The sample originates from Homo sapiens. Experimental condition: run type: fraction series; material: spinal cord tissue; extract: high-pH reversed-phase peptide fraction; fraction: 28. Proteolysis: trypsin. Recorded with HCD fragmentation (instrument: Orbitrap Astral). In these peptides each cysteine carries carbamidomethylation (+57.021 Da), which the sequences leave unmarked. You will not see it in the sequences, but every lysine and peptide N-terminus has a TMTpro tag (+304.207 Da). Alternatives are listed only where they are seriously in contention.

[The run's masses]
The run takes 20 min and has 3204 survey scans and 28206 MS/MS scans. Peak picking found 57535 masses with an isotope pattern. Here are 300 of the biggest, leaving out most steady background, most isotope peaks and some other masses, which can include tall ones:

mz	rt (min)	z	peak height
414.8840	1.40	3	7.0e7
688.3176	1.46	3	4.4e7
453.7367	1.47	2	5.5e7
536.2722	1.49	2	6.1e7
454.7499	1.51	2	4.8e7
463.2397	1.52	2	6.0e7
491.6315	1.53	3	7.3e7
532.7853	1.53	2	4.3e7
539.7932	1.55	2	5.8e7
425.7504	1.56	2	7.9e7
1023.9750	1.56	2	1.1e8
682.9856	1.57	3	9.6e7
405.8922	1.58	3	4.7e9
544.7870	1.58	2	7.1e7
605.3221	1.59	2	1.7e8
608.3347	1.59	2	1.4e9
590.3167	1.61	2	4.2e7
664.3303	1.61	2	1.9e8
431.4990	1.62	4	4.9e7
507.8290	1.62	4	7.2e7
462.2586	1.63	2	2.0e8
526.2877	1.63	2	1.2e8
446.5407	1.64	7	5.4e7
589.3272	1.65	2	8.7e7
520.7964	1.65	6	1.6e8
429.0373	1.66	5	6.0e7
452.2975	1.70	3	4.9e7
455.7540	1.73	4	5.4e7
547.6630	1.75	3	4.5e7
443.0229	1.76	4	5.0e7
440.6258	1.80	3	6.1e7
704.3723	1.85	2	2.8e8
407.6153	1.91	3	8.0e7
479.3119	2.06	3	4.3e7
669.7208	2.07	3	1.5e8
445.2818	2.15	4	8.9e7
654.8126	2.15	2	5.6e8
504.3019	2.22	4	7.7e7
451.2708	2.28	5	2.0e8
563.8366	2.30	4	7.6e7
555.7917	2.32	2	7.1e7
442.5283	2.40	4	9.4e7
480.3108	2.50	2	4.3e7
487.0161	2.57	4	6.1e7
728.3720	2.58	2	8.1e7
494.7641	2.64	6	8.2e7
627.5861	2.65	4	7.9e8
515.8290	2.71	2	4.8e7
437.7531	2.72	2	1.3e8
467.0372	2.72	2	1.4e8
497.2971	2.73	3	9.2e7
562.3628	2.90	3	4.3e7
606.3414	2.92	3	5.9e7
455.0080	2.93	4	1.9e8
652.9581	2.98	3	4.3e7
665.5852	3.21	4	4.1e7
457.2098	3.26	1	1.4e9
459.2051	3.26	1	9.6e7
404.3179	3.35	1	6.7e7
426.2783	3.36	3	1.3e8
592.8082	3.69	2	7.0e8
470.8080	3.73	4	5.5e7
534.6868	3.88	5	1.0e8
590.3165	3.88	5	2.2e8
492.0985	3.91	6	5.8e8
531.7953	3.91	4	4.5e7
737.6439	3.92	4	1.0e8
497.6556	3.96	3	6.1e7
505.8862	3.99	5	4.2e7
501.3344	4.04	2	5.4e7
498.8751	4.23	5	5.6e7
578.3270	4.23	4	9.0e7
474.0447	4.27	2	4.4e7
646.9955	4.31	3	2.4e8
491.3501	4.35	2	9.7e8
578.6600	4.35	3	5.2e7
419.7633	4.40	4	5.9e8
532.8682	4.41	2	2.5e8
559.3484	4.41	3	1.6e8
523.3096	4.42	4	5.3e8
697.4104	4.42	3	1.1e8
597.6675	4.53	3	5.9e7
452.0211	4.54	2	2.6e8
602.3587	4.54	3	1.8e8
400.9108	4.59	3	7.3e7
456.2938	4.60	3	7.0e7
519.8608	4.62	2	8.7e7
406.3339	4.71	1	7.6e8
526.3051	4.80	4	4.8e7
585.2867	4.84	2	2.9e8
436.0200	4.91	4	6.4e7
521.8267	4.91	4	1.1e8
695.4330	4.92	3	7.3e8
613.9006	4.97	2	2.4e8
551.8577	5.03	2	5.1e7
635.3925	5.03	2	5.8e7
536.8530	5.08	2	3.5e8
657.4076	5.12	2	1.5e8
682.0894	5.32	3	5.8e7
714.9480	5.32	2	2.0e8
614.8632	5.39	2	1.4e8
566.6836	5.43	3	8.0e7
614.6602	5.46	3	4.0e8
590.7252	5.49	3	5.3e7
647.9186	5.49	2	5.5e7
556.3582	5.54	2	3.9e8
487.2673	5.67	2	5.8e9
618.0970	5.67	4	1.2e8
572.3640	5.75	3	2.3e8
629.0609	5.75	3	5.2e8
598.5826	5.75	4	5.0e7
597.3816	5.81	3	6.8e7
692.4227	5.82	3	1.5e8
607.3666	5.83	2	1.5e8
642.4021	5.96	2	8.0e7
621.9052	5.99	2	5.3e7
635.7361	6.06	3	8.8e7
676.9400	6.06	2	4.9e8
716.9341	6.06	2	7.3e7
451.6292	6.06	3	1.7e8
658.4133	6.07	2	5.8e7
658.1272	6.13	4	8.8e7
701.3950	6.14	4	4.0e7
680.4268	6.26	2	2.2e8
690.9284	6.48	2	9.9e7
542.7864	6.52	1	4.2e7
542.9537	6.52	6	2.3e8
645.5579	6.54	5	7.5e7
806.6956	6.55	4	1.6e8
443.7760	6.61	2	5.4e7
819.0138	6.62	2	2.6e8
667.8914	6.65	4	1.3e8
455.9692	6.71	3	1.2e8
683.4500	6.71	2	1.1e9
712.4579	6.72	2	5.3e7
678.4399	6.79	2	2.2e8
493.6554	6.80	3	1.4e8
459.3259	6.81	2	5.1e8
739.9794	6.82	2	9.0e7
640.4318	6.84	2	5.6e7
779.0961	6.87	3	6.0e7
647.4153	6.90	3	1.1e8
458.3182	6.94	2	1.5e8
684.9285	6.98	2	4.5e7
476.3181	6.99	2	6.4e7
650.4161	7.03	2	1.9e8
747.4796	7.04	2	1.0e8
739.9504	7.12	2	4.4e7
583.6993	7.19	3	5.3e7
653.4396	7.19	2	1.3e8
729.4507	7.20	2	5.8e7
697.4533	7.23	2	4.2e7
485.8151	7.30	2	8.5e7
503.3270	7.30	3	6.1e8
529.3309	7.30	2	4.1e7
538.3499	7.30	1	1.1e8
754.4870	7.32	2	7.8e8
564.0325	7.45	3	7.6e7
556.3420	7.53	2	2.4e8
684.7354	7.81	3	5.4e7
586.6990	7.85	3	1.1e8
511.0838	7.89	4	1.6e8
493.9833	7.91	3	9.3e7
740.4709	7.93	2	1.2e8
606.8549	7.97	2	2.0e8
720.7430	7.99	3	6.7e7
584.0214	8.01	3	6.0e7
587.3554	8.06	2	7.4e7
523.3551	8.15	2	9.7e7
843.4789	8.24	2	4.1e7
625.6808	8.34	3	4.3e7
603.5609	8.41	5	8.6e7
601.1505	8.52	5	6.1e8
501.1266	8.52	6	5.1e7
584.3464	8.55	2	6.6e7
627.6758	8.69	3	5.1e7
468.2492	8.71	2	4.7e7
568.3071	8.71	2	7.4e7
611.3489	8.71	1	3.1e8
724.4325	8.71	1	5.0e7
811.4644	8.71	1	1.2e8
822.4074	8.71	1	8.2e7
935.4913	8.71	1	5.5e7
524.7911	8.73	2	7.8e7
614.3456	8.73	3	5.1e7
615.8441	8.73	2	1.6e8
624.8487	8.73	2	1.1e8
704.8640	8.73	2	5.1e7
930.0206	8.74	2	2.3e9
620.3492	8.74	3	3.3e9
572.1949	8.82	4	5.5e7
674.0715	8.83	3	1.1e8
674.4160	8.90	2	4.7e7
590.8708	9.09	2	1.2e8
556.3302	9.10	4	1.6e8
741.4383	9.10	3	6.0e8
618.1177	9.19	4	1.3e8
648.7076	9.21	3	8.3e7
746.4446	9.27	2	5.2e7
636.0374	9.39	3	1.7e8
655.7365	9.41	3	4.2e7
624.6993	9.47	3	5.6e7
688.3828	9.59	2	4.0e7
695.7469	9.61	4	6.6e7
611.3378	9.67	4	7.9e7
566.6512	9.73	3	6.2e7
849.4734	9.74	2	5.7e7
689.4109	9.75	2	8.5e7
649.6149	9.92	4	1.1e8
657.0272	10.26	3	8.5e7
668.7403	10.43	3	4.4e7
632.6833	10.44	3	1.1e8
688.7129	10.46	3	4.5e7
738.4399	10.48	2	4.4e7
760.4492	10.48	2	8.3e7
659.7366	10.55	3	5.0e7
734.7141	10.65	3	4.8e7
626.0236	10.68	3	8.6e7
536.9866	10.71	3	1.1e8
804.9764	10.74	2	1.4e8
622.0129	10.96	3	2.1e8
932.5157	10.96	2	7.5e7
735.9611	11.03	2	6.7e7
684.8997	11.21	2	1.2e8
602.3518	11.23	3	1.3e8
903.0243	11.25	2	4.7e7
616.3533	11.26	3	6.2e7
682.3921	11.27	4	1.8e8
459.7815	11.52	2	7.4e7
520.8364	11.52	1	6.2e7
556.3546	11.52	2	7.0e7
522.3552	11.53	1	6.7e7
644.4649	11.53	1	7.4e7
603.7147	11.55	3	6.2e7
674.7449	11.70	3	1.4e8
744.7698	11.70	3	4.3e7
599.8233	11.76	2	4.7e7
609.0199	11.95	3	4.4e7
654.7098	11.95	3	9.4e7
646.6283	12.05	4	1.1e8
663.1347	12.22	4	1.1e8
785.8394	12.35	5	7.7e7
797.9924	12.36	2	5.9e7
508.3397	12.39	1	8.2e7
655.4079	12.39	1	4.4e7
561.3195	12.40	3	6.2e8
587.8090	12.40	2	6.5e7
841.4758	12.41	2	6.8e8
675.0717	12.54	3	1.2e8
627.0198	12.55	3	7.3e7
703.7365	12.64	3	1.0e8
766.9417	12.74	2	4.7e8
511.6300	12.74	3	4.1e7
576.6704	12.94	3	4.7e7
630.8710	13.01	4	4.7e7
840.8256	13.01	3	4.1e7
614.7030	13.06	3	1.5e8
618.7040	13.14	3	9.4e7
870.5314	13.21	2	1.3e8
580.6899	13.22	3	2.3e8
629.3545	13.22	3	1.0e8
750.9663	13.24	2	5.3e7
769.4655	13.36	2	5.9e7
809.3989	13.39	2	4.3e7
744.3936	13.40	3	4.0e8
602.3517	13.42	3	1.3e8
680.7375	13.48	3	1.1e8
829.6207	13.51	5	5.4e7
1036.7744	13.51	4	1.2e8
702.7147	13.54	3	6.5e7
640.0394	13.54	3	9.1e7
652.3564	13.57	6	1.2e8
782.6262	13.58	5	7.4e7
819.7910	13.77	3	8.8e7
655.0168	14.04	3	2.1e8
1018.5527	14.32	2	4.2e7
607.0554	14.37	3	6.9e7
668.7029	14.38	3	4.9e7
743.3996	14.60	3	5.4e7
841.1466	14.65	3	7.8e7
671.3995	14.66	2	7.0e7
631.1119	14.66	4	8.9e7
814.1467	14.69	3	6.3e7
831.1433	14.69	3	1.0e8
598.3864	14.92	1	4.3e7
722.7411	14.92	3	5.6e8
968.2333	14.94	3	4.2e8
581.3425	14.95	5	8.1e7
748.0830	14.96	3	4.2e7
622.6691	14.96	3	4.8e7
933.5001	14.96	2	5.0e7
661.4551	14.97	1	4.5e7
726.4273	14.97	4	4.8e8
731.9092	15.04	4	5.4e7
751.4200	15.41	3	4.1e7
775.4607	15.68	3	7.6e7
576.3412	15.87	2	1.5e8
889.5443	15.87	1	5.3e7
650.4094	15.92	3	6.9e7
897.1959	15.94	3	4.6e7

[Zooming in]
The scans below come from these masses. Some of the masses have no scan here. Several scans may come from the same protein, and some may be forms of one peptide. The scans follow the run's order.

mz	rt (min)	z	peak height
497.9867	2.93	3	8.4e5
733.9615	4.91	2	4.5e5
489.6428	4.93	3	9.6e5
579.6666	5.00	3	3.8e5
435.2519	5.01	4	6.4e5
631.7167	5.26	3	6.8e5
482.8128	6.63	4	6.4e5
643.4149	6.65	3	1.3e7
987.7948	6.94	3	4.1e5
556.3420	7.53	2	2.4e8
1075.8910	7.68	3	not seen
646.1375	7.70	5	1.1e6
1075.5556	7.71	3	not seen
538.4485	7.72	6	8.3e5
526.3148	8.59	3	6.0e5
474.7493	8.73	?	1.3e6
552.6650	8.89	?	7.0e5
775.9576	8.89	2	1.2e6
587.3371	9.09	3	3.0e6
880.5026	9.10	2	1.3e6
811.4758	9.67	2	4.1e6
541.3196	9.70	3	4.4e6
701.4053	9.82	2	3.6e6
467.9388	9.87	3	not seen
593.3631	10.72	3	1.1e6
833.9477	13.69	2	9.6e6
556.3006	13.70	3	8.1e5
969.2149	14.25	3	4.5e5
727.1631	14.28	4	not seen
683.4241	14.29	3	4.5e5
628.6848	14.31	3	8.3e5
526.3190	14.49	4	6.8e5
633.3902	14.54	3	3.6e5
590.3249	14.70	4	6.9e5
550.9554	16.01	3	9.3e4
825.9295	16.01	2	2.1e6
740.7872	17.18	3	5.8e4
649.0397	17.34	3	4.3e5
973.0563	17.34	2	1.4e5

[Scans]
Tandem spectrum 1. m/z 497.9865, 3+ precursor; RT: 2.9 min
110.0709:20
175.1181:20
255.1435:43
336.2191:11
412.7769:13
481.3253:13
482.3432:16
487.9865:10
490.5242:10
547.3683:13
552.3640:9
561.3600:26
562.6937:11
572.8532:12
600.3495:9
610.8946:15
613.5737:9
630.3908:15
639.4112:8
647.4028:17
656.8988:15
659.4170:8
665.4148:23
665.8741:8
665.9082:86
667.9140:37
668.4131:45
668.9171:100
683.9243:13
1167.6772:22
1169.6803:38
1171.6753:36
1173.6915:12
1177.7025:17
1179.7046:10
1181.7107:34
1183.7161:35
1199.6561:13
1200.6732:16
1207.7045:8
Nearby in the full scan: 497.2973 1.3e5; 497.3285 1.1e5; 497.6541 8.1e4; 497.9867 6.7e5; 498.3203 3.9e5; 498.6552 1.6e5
Candidate: KSPLSVPR (prob. 0.95)
Protein: Sorbin and SH3 domain-containing protein 1 (SORBS1, Q9BX66)
Annotated peaks: y1 = 175.1181 | y2-NH3 = 255.1435 | b2(2+) = 412.7769 | b5(2+) = 561.3600 | b6(2+) = 610.8946 | b7(2+) = 659.4170 | y6 = 668.4131

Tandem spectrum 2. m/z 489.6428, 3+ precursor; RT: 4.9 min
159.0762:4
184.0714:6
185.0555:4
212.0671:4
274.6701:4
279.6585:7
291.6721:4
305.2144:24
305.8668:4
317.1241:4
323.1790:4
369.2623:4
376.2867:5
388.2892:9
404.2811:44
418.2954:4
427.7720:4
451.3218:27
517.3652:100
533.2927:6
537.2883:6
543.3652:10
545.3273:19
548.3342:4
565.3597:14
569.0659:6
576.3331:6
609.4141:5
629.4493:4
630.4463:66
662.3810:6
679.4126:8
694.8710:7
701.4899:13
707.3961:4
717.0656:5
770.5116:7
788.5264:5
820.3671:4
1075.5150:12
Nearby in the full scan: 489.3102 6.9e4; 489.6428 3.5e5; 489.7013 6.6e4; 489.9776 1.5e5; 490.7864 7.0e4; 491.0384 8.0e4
Candidate: VLIASNNK (prob. 0.99)
Protein: Leucine-rich repeat and calponin homology domain-containing protein 1 (LRCH1, Q9Y2L9) (or a close relative)
Annotated peaks: internal-AS = 159.0762 | y2-NH3(2+) = 274.6701 | tag ion = 305.2144 | a1 = 376.2867 | b1 = 404.2811 | y1 = 451.3218 | b2 = 517.3652 | y2-NH3 = 548.3342 | y2 = 565.3597 | b3 = 630.4463 | y3-NH3 = 662.3810 | y3 = 679.4126 | b4 = 701.4899 | b5-H2O = 770.5116 | b5 = 788.5264

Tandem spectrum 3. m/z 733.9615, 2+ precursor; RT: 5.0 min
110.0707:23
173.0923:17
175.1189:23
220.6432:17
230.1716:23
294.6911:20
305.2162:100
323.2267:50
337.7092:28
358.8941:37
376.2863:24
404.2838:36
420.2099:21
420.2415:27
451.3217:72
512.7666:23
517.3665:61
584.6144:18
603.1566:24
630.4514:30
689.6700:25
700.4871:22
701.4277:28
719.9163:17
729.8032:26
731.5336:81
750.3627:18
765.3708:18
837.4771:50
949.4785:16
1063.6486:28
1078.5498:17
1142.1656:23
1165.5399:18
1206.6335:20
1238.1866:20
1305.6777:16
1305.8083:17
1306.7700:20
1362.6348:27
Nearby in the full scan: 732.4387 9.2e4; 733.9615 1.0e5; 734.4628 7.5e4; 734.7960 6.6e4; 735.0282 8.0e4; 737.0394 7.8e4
Same neutral mass as scan 2, at another charge and at about the same time. The peaks in common include scan 2's b1, b2, b3 and y1.
Candidate: VLIASNNK (prob. 0.90)
Protein: Leucine-rich repeat and calponin homology domain-containing protein 1 (LRCH1, Q9Y2L9) (or a close relative)
Annotated peaks: tag ion = 305.2162 | a1 = 376.2863 | b1 = 404.2838 | y1 = 451.3217 | b2 = 517.3665 | b3 = 630.4514 | y5 = 837.4771 | y7 = 1063.6486

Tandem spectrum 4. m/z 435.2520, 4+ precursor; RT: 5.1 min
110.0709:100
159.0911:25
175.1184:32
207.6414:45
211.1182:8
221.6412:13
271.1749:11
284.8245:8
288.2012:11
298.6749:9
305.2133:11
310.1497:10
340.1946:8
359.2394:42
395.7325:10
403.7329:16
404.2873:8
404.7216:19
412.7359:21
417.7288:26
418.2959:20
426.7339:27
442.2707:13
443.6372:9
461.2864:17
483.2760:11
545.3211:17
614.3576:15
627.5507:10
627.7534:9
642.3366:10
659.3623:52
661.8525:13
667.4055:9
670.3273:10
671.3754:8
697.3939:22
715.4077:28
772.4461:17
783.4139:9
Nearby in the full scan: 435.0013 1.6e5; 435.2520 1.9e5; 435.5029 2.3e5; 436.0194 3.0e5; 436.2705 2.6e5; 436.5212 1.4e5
Candidate: HTATHLLNWALR picked at isotope +1 (prob. 0.99)
Protein: Alanine--tRNA ligase, mitochondrial (AARS2, Q5JTZ9)
Annotated peaks: immonium H = 110.0709 | immonium W = 159.0911 | y1 = 175.1184 | b1(2+) = 221.6412 | y2-NH3 = 271.1749 | b5(3+) = 284.8245 | y2 = 288.2012 | b3-H2O(2+) = 298.6749 | tag ion = 305.2133 | internal-ATH = 310.1497 | y3 = 359.2394 | b5-H2O(2+) = 417.7288 | b5(2+) = 426.7339 | b1 = 442.2707 | b6(2+) = 483.2760 | y4 = 545.3211 | b3 = 614.3576 | y5-NH3 = 642.3366 | y5 = 659.3623 | b4-H2O = 697.3939 | b4 = 715.4077 | y6 = 772.4461

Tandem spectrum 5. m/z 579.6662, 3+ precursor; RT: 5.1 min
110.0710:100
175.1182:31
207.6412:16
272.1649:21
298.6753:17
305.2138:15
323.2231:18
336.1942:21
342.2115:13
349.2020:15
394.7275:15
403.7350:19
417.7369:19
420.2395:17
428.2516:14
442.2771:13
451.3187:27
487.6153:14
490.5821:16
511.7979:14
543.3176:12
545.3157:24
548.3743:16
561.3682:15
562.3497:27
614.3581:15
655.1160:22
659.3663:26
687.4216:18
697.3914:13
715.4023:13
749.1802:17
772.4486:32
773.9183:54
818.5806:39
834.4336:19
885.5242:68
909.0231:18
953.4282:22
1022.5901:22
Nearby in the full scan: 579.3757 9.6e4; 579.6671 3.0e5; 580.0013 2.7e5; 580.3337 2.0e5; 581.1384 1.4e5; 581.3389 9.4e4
Candidate: HTATHLLNWALR (prob. 0.99)
Protein: Alanine--tRNA ligase, mitochondrial (AARS2, Q5JTZ9)
Annotated peaks: immonium H = 110.0710 | y1 = 175.1182 | b2(2+) = 272.1649 | b3-H2O(2+) = 298.6753 | tag ion = 305.2138 | y3-NH3 = 342.2115 | b4-H2O(2+) = 349.2020 | b5-H2O(2+) = 417.7369 | b1 = 442.2771 | y8(2+) = 511.7979 | b2 = 543.3176 | y4 = 545.3157 | b3 = 614.3581 | y5 = 659.3663 | b4-H2O = 697.3914 | b4 = 715.4023 | y6 = 772.4486 | y7 = 885.5242 | y8 = 1022.5901

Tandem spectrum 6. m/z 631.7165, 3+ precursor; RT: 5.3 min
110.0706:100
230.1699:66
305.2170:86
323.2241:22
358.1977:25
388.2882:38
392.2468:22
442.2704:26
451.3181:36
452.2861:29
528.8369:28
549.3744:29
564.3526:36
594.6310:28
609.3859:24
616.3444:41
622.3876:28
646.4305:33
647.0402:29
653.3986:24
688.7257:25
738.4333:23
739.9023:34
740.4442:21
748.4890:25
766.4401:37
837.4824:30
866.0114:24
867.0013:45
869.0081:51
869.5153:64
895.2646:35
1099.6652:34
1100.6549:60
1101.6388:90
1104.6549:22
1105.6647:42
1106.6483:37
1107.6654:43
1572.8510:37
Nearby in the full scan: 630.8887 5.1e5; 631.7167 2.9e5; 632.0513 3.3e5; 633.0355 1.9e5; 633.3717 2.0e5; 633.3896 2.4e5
Candidate: KYGVAWEK (prob. 0.90)
Protein: Delta(14)-sterol reductase LBR (LBR, Q14739)
Annotated peaks: y1 = 451.3181 | b4(2+) = 528.8369 | b5(2+) = 564.3526 | y3 = 766.4401 | y4 = 837.4824

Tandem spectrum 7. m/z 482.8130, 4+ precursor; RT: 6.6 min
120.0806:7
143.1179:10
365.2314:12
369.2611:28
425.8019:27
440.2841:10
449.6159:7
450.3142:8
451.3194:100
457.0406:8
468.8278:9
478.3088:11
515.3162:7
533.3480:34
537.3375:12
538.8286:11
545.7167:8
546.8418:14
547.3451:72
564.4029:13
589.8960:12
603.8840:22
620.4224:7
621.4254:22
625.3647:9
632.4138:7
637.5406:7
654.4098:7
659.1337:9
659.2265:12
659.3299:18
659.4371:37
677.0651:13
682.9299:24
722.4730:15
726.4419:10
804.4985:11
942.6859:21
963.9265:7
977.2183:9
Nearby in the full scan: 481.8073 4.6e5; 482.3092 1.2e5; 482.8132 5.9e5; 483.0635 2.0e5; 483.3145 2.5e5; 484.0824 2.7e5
Candidate: KINELTGIK (prob. 0.99)
Protein: 26S proteasome regulatory subunit 7 (PSMC2, P35998)
Annotated peaks: b1(2+) = 369.2611 | b2(2+) = 425.8019 | y1 = 451.3194 | parent-H2O(4+) = 478.3088 | b4-NH3(2+) = 538.8286 | b4(2+) = 547.3451 | y2 = 564.4029 | b5(2+) = 603.8840 | y3 = 621.4254 | b6(2+) = 654.4098 | b7(2+) = 682.9299 | y4 = 722.4730

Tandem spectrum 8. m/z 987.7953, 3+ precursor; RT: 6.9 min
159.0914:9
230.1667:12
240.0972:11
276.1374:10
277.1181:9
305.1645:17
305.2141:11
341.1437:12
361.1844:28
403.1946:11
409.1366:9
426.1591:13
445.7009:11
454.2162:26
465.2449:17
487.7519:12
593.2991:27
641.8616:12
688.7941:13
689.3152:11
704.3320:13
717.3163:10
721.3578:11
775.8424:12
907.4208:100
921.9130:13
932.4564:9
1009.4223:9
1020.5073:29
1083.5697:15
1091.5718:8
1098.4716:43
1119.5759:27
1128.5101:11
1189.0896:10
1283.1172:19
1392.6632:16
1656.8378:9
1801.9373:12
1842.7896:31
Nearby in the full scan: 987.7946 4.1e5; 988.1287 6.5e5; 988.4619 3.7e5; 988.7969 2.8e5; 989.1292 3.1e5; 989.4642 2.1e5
Candidate: CQQEGLVPEGGVEEERDHWQQF (prob. 0.90)
Protein: F-box only protein 2 (FBXO2, Q9UK22)
Annotated peaks: immonium W = 159.0914 | y2-NH3 = 277.1181 | tag ion = 305.2141 | internal-PEGG = 341.1437 | b1 = 465.2449 | b2 = 593.2991 | b3-NH3 = 704.3320 | b3 = 721.3578 | b5 = 907.4208 | y15(2+) = 921.9130 | b6 = 1020.5073 | a7 = 1091.5718 | b7 = 1119.5759 | y15 = 1842.7896

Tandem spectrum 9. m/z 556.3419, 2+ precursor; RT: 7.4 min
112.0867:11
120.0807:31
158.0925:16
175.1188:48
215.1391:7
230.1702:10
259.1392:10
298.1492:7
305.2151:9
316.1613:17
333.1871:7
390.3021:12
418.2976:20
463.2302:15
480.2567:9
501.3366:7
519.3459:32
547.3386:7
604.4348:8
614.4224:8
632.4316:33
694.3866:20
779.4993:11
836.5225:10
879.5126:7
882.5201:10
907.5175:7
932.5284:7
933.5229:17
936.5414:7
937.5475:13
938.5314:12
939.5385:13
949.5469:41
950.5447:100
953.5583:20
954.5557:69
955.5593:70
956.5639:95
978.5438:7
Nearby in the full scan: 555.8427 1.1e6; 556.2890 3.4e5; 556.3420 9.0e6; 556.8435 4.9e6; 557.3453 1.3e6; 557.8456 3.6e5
Candidate: ITIFGTR (prob. 0.99)
Protein: Annexin A5 (ANXA5, P08758)
Annotated peaks: immonium R-NH3 = 112.0867 | immonium F = 120.0807 | y1-NH3 = 158.0925 | y1 = 175.1188 | y2-NH3 = 259.1392 | tag ion = 305.2151 | y3-NH3 = 316.1613 | y3 = 333.1871 | a1 = 390.3021 | b1 = 418.2976 | y4-NH3 = 463.2302 | y4 = 480.2567 | b2-H2O = 501.3366 | b2 = 519.3459 | parent-H2O(2+) = 547.3386 | a3 = 604.4348 | b3-H2O = 614.4224 | b3 = 632.4316 | y6 = 694.3866 | b4 = 779.4993 | b5 = 836.5225

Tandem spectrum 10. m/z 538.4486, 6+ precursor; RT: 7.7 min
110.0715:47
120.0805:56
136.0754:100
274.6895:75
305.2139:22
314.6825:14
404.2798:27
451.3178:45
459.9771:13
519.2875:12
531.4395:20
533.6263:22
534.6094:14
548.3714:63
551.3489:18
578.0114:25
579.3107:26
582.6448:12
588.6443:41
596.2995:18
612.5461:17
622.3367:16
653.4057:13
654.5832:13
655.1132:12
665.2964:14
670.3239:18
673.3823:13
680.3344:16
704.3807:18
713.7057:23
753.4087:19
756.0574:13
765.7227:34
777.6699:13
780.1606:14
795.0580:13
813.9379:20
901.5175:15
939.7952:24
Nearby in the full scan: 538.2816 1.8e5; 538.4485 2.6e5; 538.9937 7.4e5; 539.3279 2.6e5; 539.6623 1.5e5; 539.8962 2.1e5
Candidate: VFTFTHNPHQLHVFETCYNPK picked at isotope +1 (prob. 0.80)
Protein: WD repeat domain phosphoinositide-interacting protein 3 (WDR45B, Q5MNZ6), if the peptide is right
Annotated peaks: immonium H = 110.0715 | immonium F = 120.0805 | immonium Y = 136.0754 | y2(2+) = 274.6895 | tag ion = 305.2139 | b1 = 404.2798 | y1 = 451.3178 | b6(2+) = 519.2875 | y2 = 548.3714 | b2 = 551.3489 | b12(3+) = 588.6443 | b15(3+) = 713.7057 | b11(2+) = 813.9379

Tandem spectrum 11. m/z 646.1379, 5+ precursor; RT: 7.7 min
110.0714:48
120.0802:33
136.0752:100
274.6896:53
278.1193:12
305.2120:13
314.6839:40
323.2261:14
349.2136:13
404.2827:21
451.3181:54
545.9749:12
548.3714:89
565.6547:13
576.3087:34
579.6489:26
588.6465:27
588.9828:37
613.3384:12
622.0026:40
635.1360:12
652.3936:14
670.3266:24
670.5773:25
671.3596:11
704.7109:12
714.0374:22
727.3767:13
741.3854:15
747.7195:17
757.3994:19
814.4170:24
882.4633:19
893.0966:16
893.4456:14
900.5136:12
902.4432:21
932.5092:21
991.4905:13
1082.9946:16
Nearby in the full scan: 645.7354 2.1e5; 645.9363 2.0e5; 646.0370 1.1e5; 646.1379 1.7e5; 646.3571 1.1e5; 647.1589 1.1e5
Candidate: VFTFTHNPHQLHVFETCYNPK picked at isotope +2 (prob. 0.90)
Protein: WD repeat domain phosphoinositide-interacting protein 3 (WDR45B, Q5MNZ6)
Annotated peaks: immonium H = 110.0714 | immonium F = 120.0802 | immonium Y = 136.0752 | y2(2+) = 274.6896 | tag ion = 305.2120 | b1 = 404.2827 | y1 = 451.3181 | y2 = 548.3714 | b7(2+) = 576.3087 | b12(3+) = 588.6465 | b12(3+) 13C = 588.9828 | b3 = 652.3936 | b10(2+) = 757.3994 | b12(2+) = 882.4633 | b19(3+) = 893.0966 | b5 = 900.5136

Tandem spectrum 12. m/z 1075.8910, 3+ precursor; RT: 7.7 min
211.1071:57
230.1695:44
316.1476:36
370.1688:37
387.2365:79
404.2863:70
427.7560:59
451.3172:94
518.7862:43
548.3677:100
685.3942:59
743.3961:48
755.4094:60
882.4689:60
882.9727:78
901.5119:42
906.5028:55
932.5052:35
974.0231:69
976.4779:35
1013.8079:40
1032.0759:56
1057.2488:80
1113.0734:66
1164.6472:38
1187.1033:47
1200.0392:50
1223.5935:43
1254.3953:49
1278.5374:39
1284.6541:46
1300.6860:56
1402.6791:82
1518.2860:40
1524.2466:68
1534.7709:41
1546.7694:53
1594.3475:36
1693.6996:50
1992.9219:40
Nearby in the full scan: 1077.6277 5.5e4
Candidate: VFTFTHNPHQLHVFETCYNPK picked at isotope +1 (prob. 0.50); or WSCCHQKEKTGQGCDK (prob. 0.15)
Different peptides fit this precursor.
Protein: WD repeat domain phosphoinositide-interacting protein 3 (WDR45B, Q5MNZ6), if the peptide is right
Annotated peaks (best match): b1 = 404.2863 | y1 = 451.3172 | y2 = 548.3677 | b12(2+) = 882.4689 | b12(2+) 13C = 882.9727 | y20-NH3(2+) = 1402.6791

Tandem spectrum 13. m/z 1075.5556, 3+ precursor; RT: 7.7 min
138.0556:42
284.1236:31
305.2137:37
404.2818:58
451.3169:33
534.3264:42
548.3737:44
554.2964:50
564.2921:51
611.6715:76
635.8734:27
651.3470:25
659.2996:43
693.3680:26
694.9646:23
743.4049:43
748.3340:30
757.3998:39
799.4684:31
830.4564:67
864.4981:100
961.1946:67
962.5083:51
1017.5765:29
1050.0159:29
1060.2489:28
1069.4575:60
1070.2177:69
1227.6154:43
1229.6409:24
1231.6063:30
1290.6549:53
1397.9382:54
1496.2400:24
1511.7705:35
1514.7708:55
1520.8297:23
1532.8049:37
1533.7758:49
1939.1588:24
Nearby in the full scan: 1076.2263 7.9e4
Candidate: VFTFTHNPHQLHVFETCYNPK (prob. 0.90)
Protein: WD repeat domain phosphoinositide-interacting protein 3 (WDR45B, Q5MNZ6)
Annotated peaks: tag ion = 305.2137 | b1 = 404.2818 | y1 = 451.3169 | y2 = 548.3737 | b9(2+) = 693.3680 | b10(2+) = 757.3998 | b4 = 799.4684

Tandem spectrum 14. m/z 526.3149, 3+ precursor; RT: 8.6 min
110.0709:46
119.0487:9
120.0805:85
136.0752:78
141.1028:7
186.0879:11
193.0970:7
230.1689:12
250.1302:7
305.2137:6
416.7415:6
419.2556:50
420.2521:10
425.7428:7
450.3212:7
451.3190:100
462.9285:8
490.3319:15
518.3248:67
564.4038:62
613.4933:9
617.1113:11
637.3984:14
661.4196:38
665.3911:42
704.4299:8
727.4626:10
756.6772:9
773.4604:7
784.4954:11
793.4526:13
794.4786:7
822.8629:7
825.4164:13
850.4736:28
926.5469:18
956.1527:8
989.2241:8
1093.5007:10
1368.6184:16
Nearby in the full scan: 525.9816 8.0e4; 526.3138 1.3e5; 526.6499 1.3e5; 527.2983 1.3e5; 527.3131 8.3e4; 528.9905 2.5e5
Candidate: NVFQGYLK (prob. 0.99)
Protein: Long-chain-fatty-acid--CoA ligase 1 (ACSL1, P33121)
Annotated peaks: immonium F = 120.0805 | immonium Y = 136.0752 | internal-QG = 186.0879 | tag ion = 305.2137 | b1 = 419.2556 | y1 = 451.3190 | a2 = 490.3319 | b2 = 518.3248 | y2 = 564.4038 | a3 = 637.3984 | b3 = 665.3911 | y3 = 727.4626 | y4 = 784.4954 | b4 = 793.4526 | b5 = 850.4736

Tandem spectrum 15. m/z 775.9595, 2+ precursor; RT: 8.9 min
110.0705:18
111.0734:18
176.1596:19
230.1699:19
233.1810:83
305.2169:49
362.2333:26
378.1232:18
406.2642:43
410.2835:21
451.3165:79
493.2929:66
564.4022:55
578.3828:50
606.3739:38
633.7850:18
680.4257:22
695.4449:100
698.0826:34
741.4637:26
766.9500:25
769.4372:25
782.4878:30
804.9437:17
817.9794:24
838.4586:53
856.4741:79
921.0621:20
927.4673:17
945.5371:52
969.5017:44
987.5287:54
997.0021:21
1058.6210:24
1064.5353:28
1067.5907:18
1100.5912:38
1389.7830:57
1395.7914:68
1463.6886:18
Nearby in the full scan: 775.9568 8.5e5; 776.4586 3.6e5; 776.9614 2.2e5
Candidate: TSLYSMIK (prob. 0.99)
Protein: Annexin A5 (ANXA5, P08758)
Annotated peaks: b1 = 406.2642 | y1 = 451.3165 | b2 = 493.2929 | y2 = 564.4022 | a3 = 578.3828 | b3 = 606.3739 | y3 = 695.4449 | parent-H2O(2+) = 766.9500 | b4 = 769.4372 | y4 = 782.4878 | b5-H2O = 838.4586 | b5 = 856.4741 | y5 = 945.5371 | b6-H2O = 969.5017 | b6 = 987.5287 | y6 = 1058.6210 | b7 = 1100.5912

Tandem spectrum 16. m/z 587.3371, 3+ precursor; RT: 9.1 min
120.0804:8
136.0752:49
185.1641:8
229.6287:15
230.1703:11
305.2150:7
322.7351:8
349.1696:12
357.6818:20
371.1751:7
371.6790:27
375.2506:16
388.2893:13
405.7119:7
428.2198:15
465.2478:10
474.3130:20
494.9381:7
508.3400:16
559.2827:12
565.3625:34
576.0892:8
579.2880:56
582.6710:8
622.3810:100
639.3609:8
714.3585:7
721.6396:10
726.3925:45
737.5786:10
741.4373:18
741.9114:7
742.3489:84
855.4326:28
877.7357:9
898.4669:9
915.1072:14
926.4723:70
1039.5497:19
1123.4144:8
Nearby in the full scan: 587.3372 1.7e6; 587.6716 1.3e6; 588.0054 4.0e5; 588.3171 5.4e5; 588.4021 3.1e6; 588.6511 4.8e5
Candidate: CNYLALVGGGK (prob. 0.99)
Protein: WD repeat domain phosphoinositide-interacting protein 3 (WDR45B, Q5MNZ6)
Annotated peaks: immonium Y = 136.0752 | tag ion = 305.2150 | b1 = 465.2478 | y2 = 508.3400 | y3 = 565.3625 | b2 = 579.2880 | y4 = 622.3810 | a3 = 714.3585 | b3 = 742.3489 | b4 = 855.4326 | b5 = 926.4723 | b6 = 1039.5497

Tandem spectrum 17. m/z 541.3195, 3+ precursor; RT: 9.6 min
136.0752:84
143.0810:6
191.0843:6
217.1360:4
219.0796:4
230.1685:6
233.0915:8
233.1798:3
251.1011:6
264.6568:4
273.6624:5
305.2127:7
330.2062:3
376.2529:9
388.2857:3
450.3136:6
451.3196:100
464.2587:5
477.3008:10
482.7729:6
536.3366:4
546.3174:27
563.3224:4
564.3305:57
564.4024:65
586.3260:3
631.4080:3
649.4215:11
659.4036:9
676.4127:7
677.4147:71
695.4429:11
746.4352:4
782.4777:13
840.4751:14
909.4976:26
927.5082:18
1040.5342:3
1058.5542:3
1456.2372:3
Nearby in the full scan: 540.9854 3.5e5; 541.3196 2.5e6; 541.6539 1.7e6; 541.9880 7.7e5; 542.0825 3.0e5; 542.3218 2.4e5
Relative to scan 15, this peptide measures about 71.03 Da heavier. Shared peaks include that scan's y1, y2, y3 and y4. Moved by the same mass: scan 15's b1 to 477.3008 (b2 here), b2 to 564.3305 (b3 here), b3 to 677.4147 (b4 here), b4 to 840.4751 (b5 here), b5 to 927.5082 (b6 here).
Candidate: ATSLYSMIK (prob. 0.99)
Protein: Annexin A5 (ANXA5, P08758)
Annotated peaks: immonium Y = 136.0752 | internal-SM-CO = 191.0843 | internal-SM = 219.0796 | internal-YS-H2O = 233.0915 | internal-YS = 251.1011 | tag ion = 305.2127 | b1 = 376.2529 | y1 = 451.3196 | b2 = 477.3008 | a3 = 536.3366 | b3-H2O = 546.3174 | b3 = 564.3305 | y2 = 564.4024 | a4 = 649.4215 | b4-H2O = 659.4036 | b4 = 677.4147 | y3 = 695.4429 | y4 = 782.4777 | b5 = 840.4751 | b6-H2O = 909.4976 | b6 = 927.5082 | b7-H2O = 1040.5342 | b7 = 1058.5542

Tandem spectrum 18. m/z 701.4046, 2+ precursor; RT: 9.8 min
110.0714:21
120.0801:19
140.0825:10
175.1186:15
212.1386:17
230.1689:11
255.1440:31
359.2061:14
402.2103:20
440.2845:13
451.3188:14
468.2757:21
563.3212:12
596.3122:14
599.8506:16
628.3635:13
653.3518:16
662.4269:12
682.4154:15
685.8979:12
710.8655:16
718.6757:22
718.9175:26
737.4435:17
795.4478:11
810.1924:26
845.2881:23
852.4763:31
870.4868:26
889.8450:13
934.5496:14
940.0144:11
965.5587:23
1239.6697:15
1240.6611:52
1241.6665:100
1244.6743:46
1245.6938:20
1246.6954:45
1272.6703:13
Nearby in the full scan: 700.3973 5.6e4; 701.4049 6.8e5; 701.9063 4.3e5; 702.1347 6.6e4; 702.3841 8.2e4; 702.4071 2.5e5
Candidate: YLTTSLFPR (prob. 0.98)
Protein: Vacuolar fusion protein CCZ1 homolog (CCZ1, P86791)
Annotated peaks: immonium F = 120.0801 | y1 = 175.1186 | y2-NH3 = 255.1440 | y3-NH3 = 402.2103 | a1 = 440.2845 | b1 = 468.2757 | b3 = 682.4154 | b5-H2O = 852.4763 | b5 = 870.4868 | b6-H2O = 965.5587

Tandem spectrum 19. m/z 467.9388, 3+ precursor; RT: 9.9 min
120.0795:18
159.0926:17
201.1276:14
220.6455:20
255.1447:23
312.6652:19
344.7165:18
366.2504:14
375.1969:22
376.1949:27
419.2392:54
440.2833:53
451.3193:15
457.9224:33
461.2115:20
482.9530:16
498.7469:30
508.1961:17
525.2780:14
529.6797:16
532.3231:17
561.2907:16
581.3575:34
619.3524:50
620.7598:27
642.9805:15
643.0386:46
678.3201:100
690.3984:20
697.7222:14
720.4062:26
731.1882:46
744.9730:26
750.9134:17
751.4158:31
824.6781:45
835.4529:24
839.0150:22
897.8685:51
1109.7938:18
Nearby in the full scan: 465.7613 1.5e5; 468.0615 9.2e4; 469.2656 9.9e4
Candidate: YLTTSLFPR (prob. 0.99)
Protein: Vacuolar fusion protein CCZ1 homolog (CCZ1, P86791)
Annotated peaks: immonium F = 120.0795 | y2-NH3 = 255.1447 | y3 = 419.2392 | a1 = 440.2833 | y4 = 532.3231 | b2 = 581.3575 | y5 = 619.3524 | y6 = 720.4062

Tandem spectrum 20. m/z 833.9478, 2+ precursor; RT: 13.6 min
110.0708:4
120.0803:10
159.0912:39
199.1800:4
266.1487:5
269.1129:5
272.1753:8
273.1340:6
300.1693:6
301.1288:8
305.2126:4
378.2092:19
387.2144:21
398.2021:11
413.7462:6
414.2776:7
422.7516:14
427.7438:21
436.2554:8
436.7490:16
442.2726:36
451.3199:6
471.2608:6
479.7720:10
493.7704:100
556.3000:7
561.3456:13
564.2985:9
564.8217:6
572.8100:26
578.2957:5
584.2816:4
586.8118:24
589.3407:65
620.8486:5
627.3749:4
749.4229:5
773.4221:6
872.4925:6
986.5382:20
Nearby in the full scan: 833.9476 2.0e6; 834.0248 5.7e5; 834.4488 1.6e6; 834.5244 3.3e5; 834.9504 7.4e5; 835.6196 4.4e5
Candidate: HFPSVNWLISY (prob. 0.99)
Protein: V-type proton ATPase catalytic subunit A (ATP6V1A, P38606)
Annotated peaks: immonium H = 110.0708 | immonium F = 120.0803 | immonium W = 159.0912 | y2 = 269.1129 | internal-WL-CO = 272.1753 | internal-NW-CO = 273.1340 | internal-WL = 300.1693 | internal-NW = 301.1288 | tag ion = 305.2126 | internal-PSVN = 398.2021 | a1 = 414.2776 | b5-H2O(2+) = 427.7438 | b5(2+) = 436.7490 | b1 = 442.2726 | b6(2+) = 493.7704 | a2 = 561.3456 | b7-NH3(2+) = 578.2957 | internal-PSVNW = 584.2816 | b7(2+) = 586.8118 | b2 = 589.3407 | b4 = 773.4221 | b5 = 872.4925 | b6 = 986.5382

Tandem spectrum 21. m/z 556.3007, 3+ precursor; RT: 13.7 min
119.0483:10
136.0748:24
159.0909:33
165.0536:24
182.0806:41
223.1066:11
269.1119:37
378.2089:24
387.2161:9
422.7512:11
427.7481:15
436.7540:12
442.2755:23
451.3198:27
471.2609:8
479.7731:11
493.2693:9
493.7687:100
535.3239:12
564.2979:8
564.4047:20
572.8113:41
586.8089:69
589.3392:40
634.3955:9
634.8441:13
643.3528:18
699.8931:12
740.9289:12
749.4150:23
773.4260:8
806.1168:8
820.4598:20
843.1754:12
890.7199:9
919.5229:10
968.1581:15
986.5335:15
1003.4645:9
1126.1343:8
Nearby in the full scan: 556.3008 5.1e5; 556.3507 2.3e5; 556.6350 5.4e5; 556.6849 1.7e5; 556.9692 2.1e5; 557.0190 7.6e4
Same neutral mass as scan 20, at another charge and at about the same time. Recurring here: that scan's b1, b2, b4, b5(2+), b6, b6(2+), b7(2+) and y2.
Candidate: HFPSVNWLISY (prob. 0.99)
Protein: V-type proton ATPase catalytic subunit A (ATP6V1A, P38606)
Annotated peaks: immonium Y = 136.0748 | immonium W = 159.0909 | y1 = 182.0806 | y2 = 269.1119 | b4-H2O(2+) = 378.2089 | b4(2+) = 387.2161 | b5-H2O(2+) = 427.7481 | b5(2+) = 436.7540 | b1 = 442.2755 | b6(2+) = 493.7687 | b7(2+) = 586.8089 | b2 = 589.3392 | b8-NH3(2+) = 634.8441 | b8(2+) = 643.3528 | b9(2+) = 699.8931 | b4 = 773.4260 | b6 = 986.5335

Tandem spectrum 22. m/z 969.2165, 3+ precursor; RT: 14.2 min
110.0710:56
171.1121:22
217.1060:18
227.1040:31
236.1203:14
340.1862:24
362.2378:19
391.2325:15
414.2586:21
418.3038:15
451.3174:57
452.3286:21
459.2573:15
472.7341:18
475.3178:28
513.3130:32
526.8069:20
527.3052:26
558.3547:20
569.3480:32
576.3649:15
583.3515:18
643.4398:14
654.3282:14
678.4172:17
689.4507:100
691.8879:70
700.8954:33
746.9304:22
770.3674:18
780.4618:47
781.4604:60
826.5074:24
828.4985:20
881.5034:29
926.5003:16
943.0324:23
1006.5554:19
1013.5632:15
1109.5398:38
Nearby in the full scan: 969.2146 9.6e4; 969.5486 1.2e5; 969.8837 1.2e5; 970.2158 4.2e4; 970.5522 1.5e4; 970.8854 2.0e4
Candidate: GITLHPELFSIDNGLLTPTMK (prob. 0.99)
Protein: Long-chain-fatty-acid--CoA ligase 1 (ACSL1, P33121)
Annotated peaks: immonium H = 110.0710 | internal-PEL = 340.1862 | b1 = 362.2378 | y1 = 451.3174 | b2 = 475.3178 | b7(2+) = 526.8069 | b7(2+) 13C = 527.3052 | b3-H2O = 558.3547 | b3 = 576.3649 | b8(2+) = 583.3515 | b4 = 689.4507 | y4 = 780.4618 | b5 = 826.5074 | y5 = 881.5034

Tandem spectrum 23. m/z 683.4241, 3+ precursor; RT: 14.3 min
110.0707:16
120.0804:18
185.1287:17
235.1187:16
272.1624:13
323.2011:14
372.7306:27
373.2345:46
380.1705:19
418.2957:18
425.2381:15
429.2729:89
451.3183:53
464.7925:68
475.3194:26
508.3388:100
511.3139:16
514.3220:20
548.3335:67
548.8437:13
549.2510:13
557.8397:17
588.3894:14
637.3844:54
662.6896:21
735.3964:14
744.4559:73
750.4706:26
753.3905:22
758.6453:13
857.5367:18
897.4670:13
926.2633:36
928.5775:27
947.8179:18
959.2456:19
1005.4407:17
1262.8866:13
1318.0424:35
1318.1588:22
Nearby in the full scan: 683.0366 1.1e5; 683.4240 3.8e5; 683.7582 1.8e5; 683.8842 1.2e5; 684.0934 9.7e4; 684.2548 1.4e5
Candidate: SGVPVLAVSLALEGK (prob. 0.99)
Protein: Programmed cell death protein 4 (PDCD4, Q53EL6)
Annotated peaks: internal-SLA = 272.1624 | y1 = 451.3183 | y2 = 508.3388 | y7(2+) = 511.3139 | b3 = 548.3335 | y3 = 637.3844 | b5 = 744.4559 | y4 = 750.4706 | b6 = 857.5367 | b7 = 928.5775

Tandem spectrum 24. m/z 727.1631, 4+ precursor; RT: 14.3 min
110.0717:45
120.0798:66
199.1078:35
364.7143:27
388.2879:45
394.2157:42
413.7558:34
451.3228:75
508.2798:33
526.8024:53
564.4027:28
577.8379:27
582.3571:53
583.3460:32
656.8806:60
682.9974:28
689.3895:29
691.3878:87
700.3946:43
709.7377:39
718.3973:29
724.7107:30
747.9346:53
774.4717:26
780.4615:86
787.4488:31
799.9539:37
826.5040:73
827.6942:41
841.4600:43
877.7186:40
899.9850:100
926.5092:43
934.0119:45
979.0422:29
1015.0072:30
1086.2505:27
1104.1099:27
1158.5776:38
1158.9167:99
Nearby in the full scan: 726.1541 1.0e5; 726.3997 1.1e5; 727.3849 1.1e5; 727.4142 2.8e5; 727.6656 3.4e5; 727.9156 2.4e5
Same neutral mass as scan 22, at another charge and at about the same time. Shared peaks include scan 22's b5, b7(2+), b8(2+), y1 and y4.
Candidate: GITLHPELFSIDNGLLTPTMK (prob. 0.90)
Protein: Long-chain-fatty-acid--CoA ligase 1 (ACSL1, P33121)
Annotated peaks: immonium H = 110.0717 | immonium F = 120.0798 | internal-TP = 199.1078 | b5(2+) = 413.7558 | y1 = 451.3228 | b7(2+) = 526.8024 | y2 = 582.3571 | b8(2+) = 583.3460 | b9(2+) = 656.8806 | b10-H2O(2+) = 691.3878 | b10(2+) = 700.3946 | b11-H2O(2+) = 747.9346 | y4 = 780.4615 | b5 = 826.5040 | b14(2+) = 899.9850

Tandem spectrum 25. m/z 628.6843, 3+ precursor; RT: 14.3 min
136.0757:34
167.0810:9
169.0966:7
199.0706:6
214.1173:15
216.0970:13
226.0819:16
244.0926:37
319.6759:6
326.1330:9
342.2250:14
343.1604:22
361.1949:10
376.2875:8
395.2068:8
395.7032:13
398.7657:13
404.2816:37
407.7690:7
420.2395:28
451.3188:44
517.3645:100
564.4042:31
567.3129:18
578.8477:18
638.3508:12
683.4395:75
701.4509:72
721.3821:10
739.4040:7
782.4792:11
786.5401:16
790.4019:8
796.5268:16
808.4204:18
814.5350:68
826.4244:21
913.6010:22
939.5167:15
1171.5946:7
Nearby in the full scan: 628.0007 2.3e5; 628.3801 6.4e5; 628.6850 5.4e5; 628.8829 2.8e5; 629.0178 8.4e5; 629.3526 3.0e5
Compared with scan 17, the neutral mass is about 262.09 Da heavier. The peaks in common include scan 17's y1, y2 and y4. Shifted by that mass: that scan's b1 to 638.3508 (b3 here), b2 to 739.4040 (b4 here), b3 to 826.4244 (b5 here), b4 to 939.5167 (b6 here).
Candidate: N[Deamidated]FATSLYSMIK (prob. 0.99)
Protein: Annexin A5 (ANXA5, P08758)
Annotated peaks: immonium Y = 136.0757 | b1 = 420.2395 | y1 = 451.3188 | y2 = 564.4042 | b2 = 567.3129 | b3 = 638.3508 | b4-H2O = 721.3821 | b4 = 739.4040 | y4 = 782.4792 | b5-H2O = 808.4204 | b5 = 826.4244 | b6 = 939.5167 | b8-H2O = 1171.5946

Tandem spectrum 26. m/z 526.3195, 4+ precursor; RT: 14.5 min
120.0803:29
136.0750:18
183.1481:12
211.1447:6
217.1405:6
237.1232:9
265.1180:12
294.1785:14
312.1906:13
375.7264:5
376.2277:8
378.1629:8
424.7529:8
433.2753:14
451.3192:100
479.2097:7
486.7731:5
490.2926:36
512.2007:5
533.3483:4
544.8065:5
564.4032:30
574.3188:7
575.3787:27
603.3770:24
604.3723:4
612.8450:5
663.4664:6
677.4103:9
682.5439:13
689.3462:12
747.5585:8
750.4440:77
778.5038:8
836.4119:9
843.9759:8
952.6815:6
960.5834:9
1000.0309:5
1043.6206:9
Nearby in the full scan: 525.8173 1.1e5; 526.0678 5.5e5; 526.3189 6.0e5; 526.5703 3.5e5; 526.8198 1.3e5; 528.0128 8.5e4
Candidate: QGIFPITYVDVIK picked at isotope +1 (prob. 0.99)
Protein: Sorbin and SH3 domain-containing protein 1 (SORBS1, Q9BX66)
Annotated peaks: immonium F = 120.0803 | immonium Y = 136.0750 | internal-PI-CO = 183.1481 | internal-PI = 211.1447 | internal-TY-CO = 237.1232 | internal-TY = 265.1180 | internal-PIT-H2O = 294.1785 | internal-PIT = 312.1906 | internal-YVD = 378.1629 | b1 = 433.2753 | y1 = 451.3192 | internal-TYVD = 479.2097 | b2 = 490.2926 | y2 = 564.4032 | internal-PITYV = 574.3188 | a3 = 575.3787 | b3 = 603.3770 | y3 = 663.4664 | internal-PITYVD = 689.3462 | b4 = 750.4440 | y4 = 778.5038 | b6 = 960.5834 | b7-H2O = 1043.6206

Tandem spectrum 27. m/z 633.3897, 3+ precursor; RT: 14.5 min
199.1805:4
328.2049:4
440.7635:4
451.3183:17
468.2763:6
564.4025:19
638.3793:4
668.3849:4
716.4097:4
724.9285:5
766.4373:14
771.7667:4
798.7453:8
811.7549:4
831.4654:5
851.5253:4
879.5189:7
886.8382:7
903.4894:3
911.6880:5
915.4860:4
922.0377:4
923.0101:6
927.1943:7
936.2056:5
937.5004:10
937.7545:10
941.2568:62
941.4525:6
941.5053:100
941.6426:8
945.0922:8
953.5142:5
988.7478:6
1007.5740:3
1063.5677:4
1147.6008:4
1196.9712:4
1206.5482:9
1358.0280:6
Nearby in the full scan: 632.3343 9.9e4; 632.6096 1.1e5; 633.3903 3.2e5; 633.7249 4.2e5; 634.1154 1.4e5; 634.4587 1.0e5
Candidate: YGLQILENVIK (prob. 0.99)
Protein: Exportin-1 (XPO1, O14980)
Annotated peaks: y1 = 451.3183 | b1 = 468.2763 | y2 = 564.4025 | b3 = 638.3793 | b4 = 766.4373 | a5 = 851.5253 | b5 = 879.5189

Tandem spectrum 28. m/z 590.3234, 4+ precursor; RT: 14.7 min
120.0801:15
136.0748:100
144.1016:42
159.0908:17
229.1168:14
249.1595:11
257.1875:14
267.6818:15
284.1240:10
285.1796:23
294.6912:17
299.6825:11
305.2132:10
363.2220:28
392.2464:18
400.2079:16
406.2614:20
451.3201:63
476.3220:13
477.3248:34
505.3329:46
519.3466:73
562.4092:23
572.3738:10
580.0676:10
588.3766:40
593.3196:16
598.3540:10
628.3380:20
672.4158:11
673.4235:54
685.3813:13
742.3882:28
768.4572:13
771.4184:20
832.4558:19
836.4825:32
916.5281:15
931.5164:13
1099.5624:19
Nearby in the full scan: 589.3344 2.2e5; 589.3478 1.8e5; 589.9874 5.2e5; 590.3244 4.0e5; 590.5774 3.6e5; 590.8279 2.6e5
Candidate: SIPAYLAETLYYAM[Oxidation]K (prob. 0.90)
Protein: Annexin A5 (ANXA5, P08758)
Annotated peaks: immonium Y = 136.0748 | y2-CH4SO(2+) = 267.6818 | y2(2+) = 299.6825 | tag ion = 305.2132 | b1 = 392.2464 | y1 = 451.3201 | b2 = 505.3329 | y2 = 598.3540 | b4 = 673.4235 | y4-CH4SO = 768.4572 | y4 = 832.4558 | b5 = 836.4825 | y5-CH4SO = 931.5164

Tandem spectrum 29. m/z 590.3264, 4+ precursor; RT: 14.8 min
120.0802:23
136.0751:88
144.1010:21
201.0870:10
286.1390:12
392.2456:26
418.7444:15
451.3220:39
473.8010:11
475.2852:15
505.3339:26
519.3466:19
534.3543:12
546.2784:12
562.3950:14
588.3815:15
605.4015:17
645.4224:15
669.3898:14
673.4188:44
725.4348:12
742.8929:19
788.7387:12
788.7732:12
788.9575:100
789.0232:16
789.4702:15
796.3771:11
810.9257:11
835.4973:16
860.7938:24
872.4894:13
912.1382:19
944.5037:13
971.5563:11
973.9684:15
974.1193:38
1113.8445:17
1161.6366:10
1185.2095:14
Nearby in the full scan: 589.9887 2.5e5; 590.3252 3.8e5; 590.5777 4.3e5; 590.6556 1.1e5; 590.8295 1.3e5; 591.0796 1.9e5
The same precursor as scan 28 and at about the same time. The peaks in common include that scan's b1, b2, b4 and y1.
Candidate: SIPAYLAETLYYAM[Oxidation]K (prob. 0.90)
Protein: Annexin A5 (ANXA5, P08758)
Annotated peaks: immonium Y = 136.0751 | b1 = 392.2456 | y1 = 451.3220 | b2 = 505.3339 | y2-CH4SO = 534.3543 | a4 = 645.4224 | y3 = 669.3898 | b4 = 673.4188

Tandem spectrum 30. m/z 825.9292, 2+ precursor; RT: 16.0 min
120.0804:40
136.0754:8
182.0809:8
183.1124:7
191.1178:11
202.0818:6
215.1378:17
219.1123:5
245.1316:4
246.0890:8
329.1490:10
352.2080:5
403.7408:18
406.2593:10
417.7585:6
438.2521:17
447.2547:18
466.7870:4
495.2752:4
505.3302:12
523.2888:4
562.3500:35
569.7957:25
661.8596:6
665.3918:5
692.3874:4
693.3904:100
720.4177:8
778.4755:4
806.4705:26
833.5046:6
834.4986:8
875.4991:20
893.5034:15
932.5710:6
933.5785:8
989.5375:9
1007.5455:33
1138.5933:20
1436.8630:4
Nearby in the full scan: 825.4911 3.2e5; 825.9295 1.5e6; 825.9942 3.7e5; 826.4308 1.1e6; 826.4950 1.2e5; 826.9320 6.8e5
Candidate: TVGMLSNMIAFY (prob. 0.99)
Protein: V-type proton ATPase catalytic subunit A (ATP6V1A, P38606)
Annotated peaks: immonium F = 120.0804 | immonium Y = 136.0754 | y1 = 182.0809 | internal-AF-CO = 191.1178 | internal-SN = 202.0818 | internal-AF = 219.1123 | internal-ML = 245.1316 | internal-NM = 246.0890 | y2 = 329.1490 | b1 = 406.2593 | b2 = 505.3302 | b3 = 562.3500 | a4 = 665.3918 | b4 = 693.3904 | a5 = 778.4755 | b5 = 806.4705 | b6-H2O = 875.4991 | b6 = 893.5034 | b7-H2O = 989.5375 | b7 = 1007.5455 | b8 = 1138.5933

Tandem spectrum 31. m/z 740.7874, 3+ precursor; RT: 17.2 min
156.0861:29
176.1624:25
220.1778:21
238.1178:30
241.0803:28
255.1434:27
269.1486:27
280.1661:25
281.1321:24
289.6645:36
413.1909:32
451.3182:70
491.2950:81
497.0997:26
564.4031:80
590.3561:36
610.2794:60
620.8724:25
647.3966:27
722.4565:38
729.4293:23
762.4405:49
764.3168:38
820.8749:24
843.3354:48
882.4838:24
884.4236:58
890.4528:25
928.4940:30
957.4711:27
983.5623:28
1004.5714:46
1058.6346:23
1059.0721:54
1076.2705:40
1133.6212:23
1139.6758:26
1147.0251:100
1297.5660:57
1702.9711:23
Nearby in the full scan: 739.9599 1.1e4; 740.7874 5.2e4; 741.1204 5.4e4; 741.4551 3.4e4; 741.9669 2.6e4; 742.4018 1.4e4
Candidate: WVTALEEIPSLIIK (prob. 0.99)
Protein: Protein virilizer homolog (VIRMA, Q69YN4)
Annotated peaks: y1 = 451.3182 | b1 = 491.2950 | y2 = 564.4031 | b2 = 590.3561 | b4 = 762.4405 | b6 = 1004.5714 | b7 = 1133.6212

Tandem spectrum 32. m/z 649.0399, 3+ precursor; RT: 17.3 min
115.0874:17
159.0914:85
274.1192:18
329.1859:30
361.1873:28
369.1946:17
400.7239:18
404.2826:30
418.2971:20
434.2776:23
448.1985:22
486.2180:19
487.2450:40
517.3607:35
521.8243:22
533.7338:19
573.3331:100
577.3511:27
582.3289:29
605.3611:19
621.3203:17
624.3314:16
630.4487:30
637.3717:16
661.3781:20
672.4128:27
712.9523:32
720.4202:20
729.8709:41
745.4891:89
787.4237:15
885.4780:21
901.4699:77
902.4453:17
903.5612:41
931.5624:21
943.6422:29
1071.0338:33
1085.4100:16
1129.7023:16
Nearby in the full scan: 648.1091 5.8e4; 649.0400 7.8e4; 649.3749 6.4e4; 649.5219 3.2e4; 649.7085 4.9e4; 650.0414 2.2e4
Candidate: VLIDWINDVLVGER (prob. 0.99)
Protein: Alpha-parvin (PARVA, Q9NVD7)
Annotated peaks: immonium W = 159.0914 | y3 = 361.1873 | b1 = 404.2826 | b2 = 517.3607 | y5 = 573.3331 | b3 = 630.4487 | y6 = 672.4128 | b4 = 745.4891 | y7 = 787.4237 | y8 = 901.4699 | a5 = 903.5612 | b5 = 931.5624

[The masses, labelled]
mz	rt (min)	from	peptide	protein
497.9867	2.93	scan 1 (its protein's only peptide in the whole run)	KSPLSVPR	SORBS1 (rests on one peptide)
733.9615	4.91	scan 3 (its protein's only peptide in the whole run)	VLIASNNK	LRCH1 (or a close relative) (rests on one peptide)
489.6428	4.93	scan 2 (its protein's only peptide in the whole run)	VLIASNNK	LRCH1 (or a close relative) (rests on one peptide)
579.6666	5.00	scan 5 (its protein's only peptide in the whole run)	HTATHLLNWALR	AARS2 (rests on one peptide)
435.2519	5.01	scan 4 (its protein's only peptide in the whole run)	HTATHLLNWALR picked at isotope +1	AARS2 (rests on one peptide)
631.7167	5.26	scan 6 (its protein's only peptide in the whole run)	KYGVAWEK	LBR (rests on one peptide)
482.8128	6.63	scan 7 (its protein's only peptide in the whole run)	KINELTGIK	PSMC2 (rests on one peptide)
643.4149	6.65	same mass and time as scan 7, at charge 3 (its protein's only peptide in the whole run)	KINELTGIK	PSMC2 (rests on one peptide)
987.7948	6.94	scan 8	CQQEGLVPEGGVEEERDHWQQF	FBXO2
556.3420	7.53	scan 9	ITIFGTR	ANXA5
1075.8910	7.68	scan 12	VFTFTHNPHQLHVFETCYNPK picked at isotope +1 (only a guess)	WDR45B, if the peptide is right
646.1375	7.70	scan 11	VFTFTHNPHQLHVFETCYNPK picked at isotope +2	WDR45B
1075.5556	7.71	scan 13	VFTFTHNPHQLHVFETCYNPK	WDR45B
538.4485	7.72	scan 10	VFTFTHNPHQLHVFETCYNPK picked at isotope +1 (uncertain)	WDR45B, if the peptide is right
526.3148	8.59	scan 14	NVFQGYLK	ACSL1
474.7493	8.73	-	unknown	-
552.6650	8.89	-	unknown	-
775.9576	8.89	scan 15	TSLYSMIK	ANXA5
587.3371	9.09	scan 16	CNYLALVGGGK	WDR45B
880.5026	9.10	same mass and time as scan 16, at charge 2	CNYLALVGGGK	WDR45B
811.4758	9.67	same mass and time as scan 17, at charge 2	ATSLYSMIK	ANXA5
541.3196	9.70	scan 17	ATSLYSMIK	ANXA5
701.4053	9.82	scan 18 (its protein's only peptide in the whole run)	YLTTSLFPR	CCZ1 (rests on one peptide)
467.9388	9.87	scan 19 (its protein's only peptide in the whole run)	YLTTSLFPR	CCZ1 (rests on one peptide)
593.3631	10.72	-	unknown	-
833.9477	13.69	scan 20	HFPSVNWLISY	ATP6V1A
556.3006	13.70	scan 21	HFPSVNWLISY	ATP6V1A
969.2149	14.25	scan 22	GITLHPELFSIDNGLLTPTMK	ACSL1
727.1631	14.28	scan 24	GITLHPELFSIDNGLLTPTMK	ACSL1
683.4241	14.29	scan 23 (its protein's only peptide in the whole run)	SGVPVLAVSLALEGK	PDCD4 (rests on one peptide)
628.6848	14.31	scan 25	N[Deamidated]FATSLYSMIK	ANXA5
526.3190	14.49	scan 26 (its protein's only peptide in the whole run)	QGIFPITYVDVIK picked at isotope +1	SORBS1 (rests on one peptide)
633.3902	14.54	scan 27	YGLQILENVIK	XPO1
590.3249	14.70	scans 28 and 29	SIPAYLAETLYYAM[Oxidation]K	ANXA5
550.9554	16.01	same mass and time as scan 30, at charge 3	TVGMLSNMIAFY	ATP6V1A
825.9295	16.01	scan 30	TVGMLSNMIAFY	ATP6V1A
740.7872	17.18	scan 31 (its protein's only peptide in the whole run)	WVTALEEIPSLIIK	VIRMA (rests on one peptide)
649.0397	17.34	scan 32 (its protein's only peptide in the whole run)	VLIDWINDVLVGER	PARVA (rests on one peptide)
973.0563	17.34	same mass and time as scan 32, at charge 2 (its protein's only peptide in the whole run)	VLIDWINDVLVGER	PARVA (rests on one peptide)

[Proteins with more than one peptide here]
- Scans 1 and 26: 2 peptides of Sorbin and SH3 domain-containing protein 1 (SORBS1, Q9BX66). These scans cover residues 471-478 and 915-927 of its 1292 residues.
- Scans 9, 15, 17, 25, 28 and 29: 5 peptides of Annexin A5 (ANXA5, P08758). These scans cover residues 195-201, 246-260 and 291-301 of its 320 residues.
- Scans 11, 13 and 16: 2 peptides of WD repeat domain phosphoinositide-interacting protein 3 (WDR45B, Q5MNZ6). These scans cover residues 63-73 and 122-142 of its 344 residues. Scans 10 and 12 may belong here too.
- Scans 14, 22 and 24: 2 peptides of Long-chain-fatty-acid--CoA ligase 1 (ACSL1, P33121). These scans cover residues 514-521 and 655-675 of its 698 residues.
- Scans 20, 21 and 30: 2 peptides of V-type proton ATPase catalytic subunit A (ATP6V1A, P38606). These scans cover residues 444-454 and 537-548 of its 617 residues.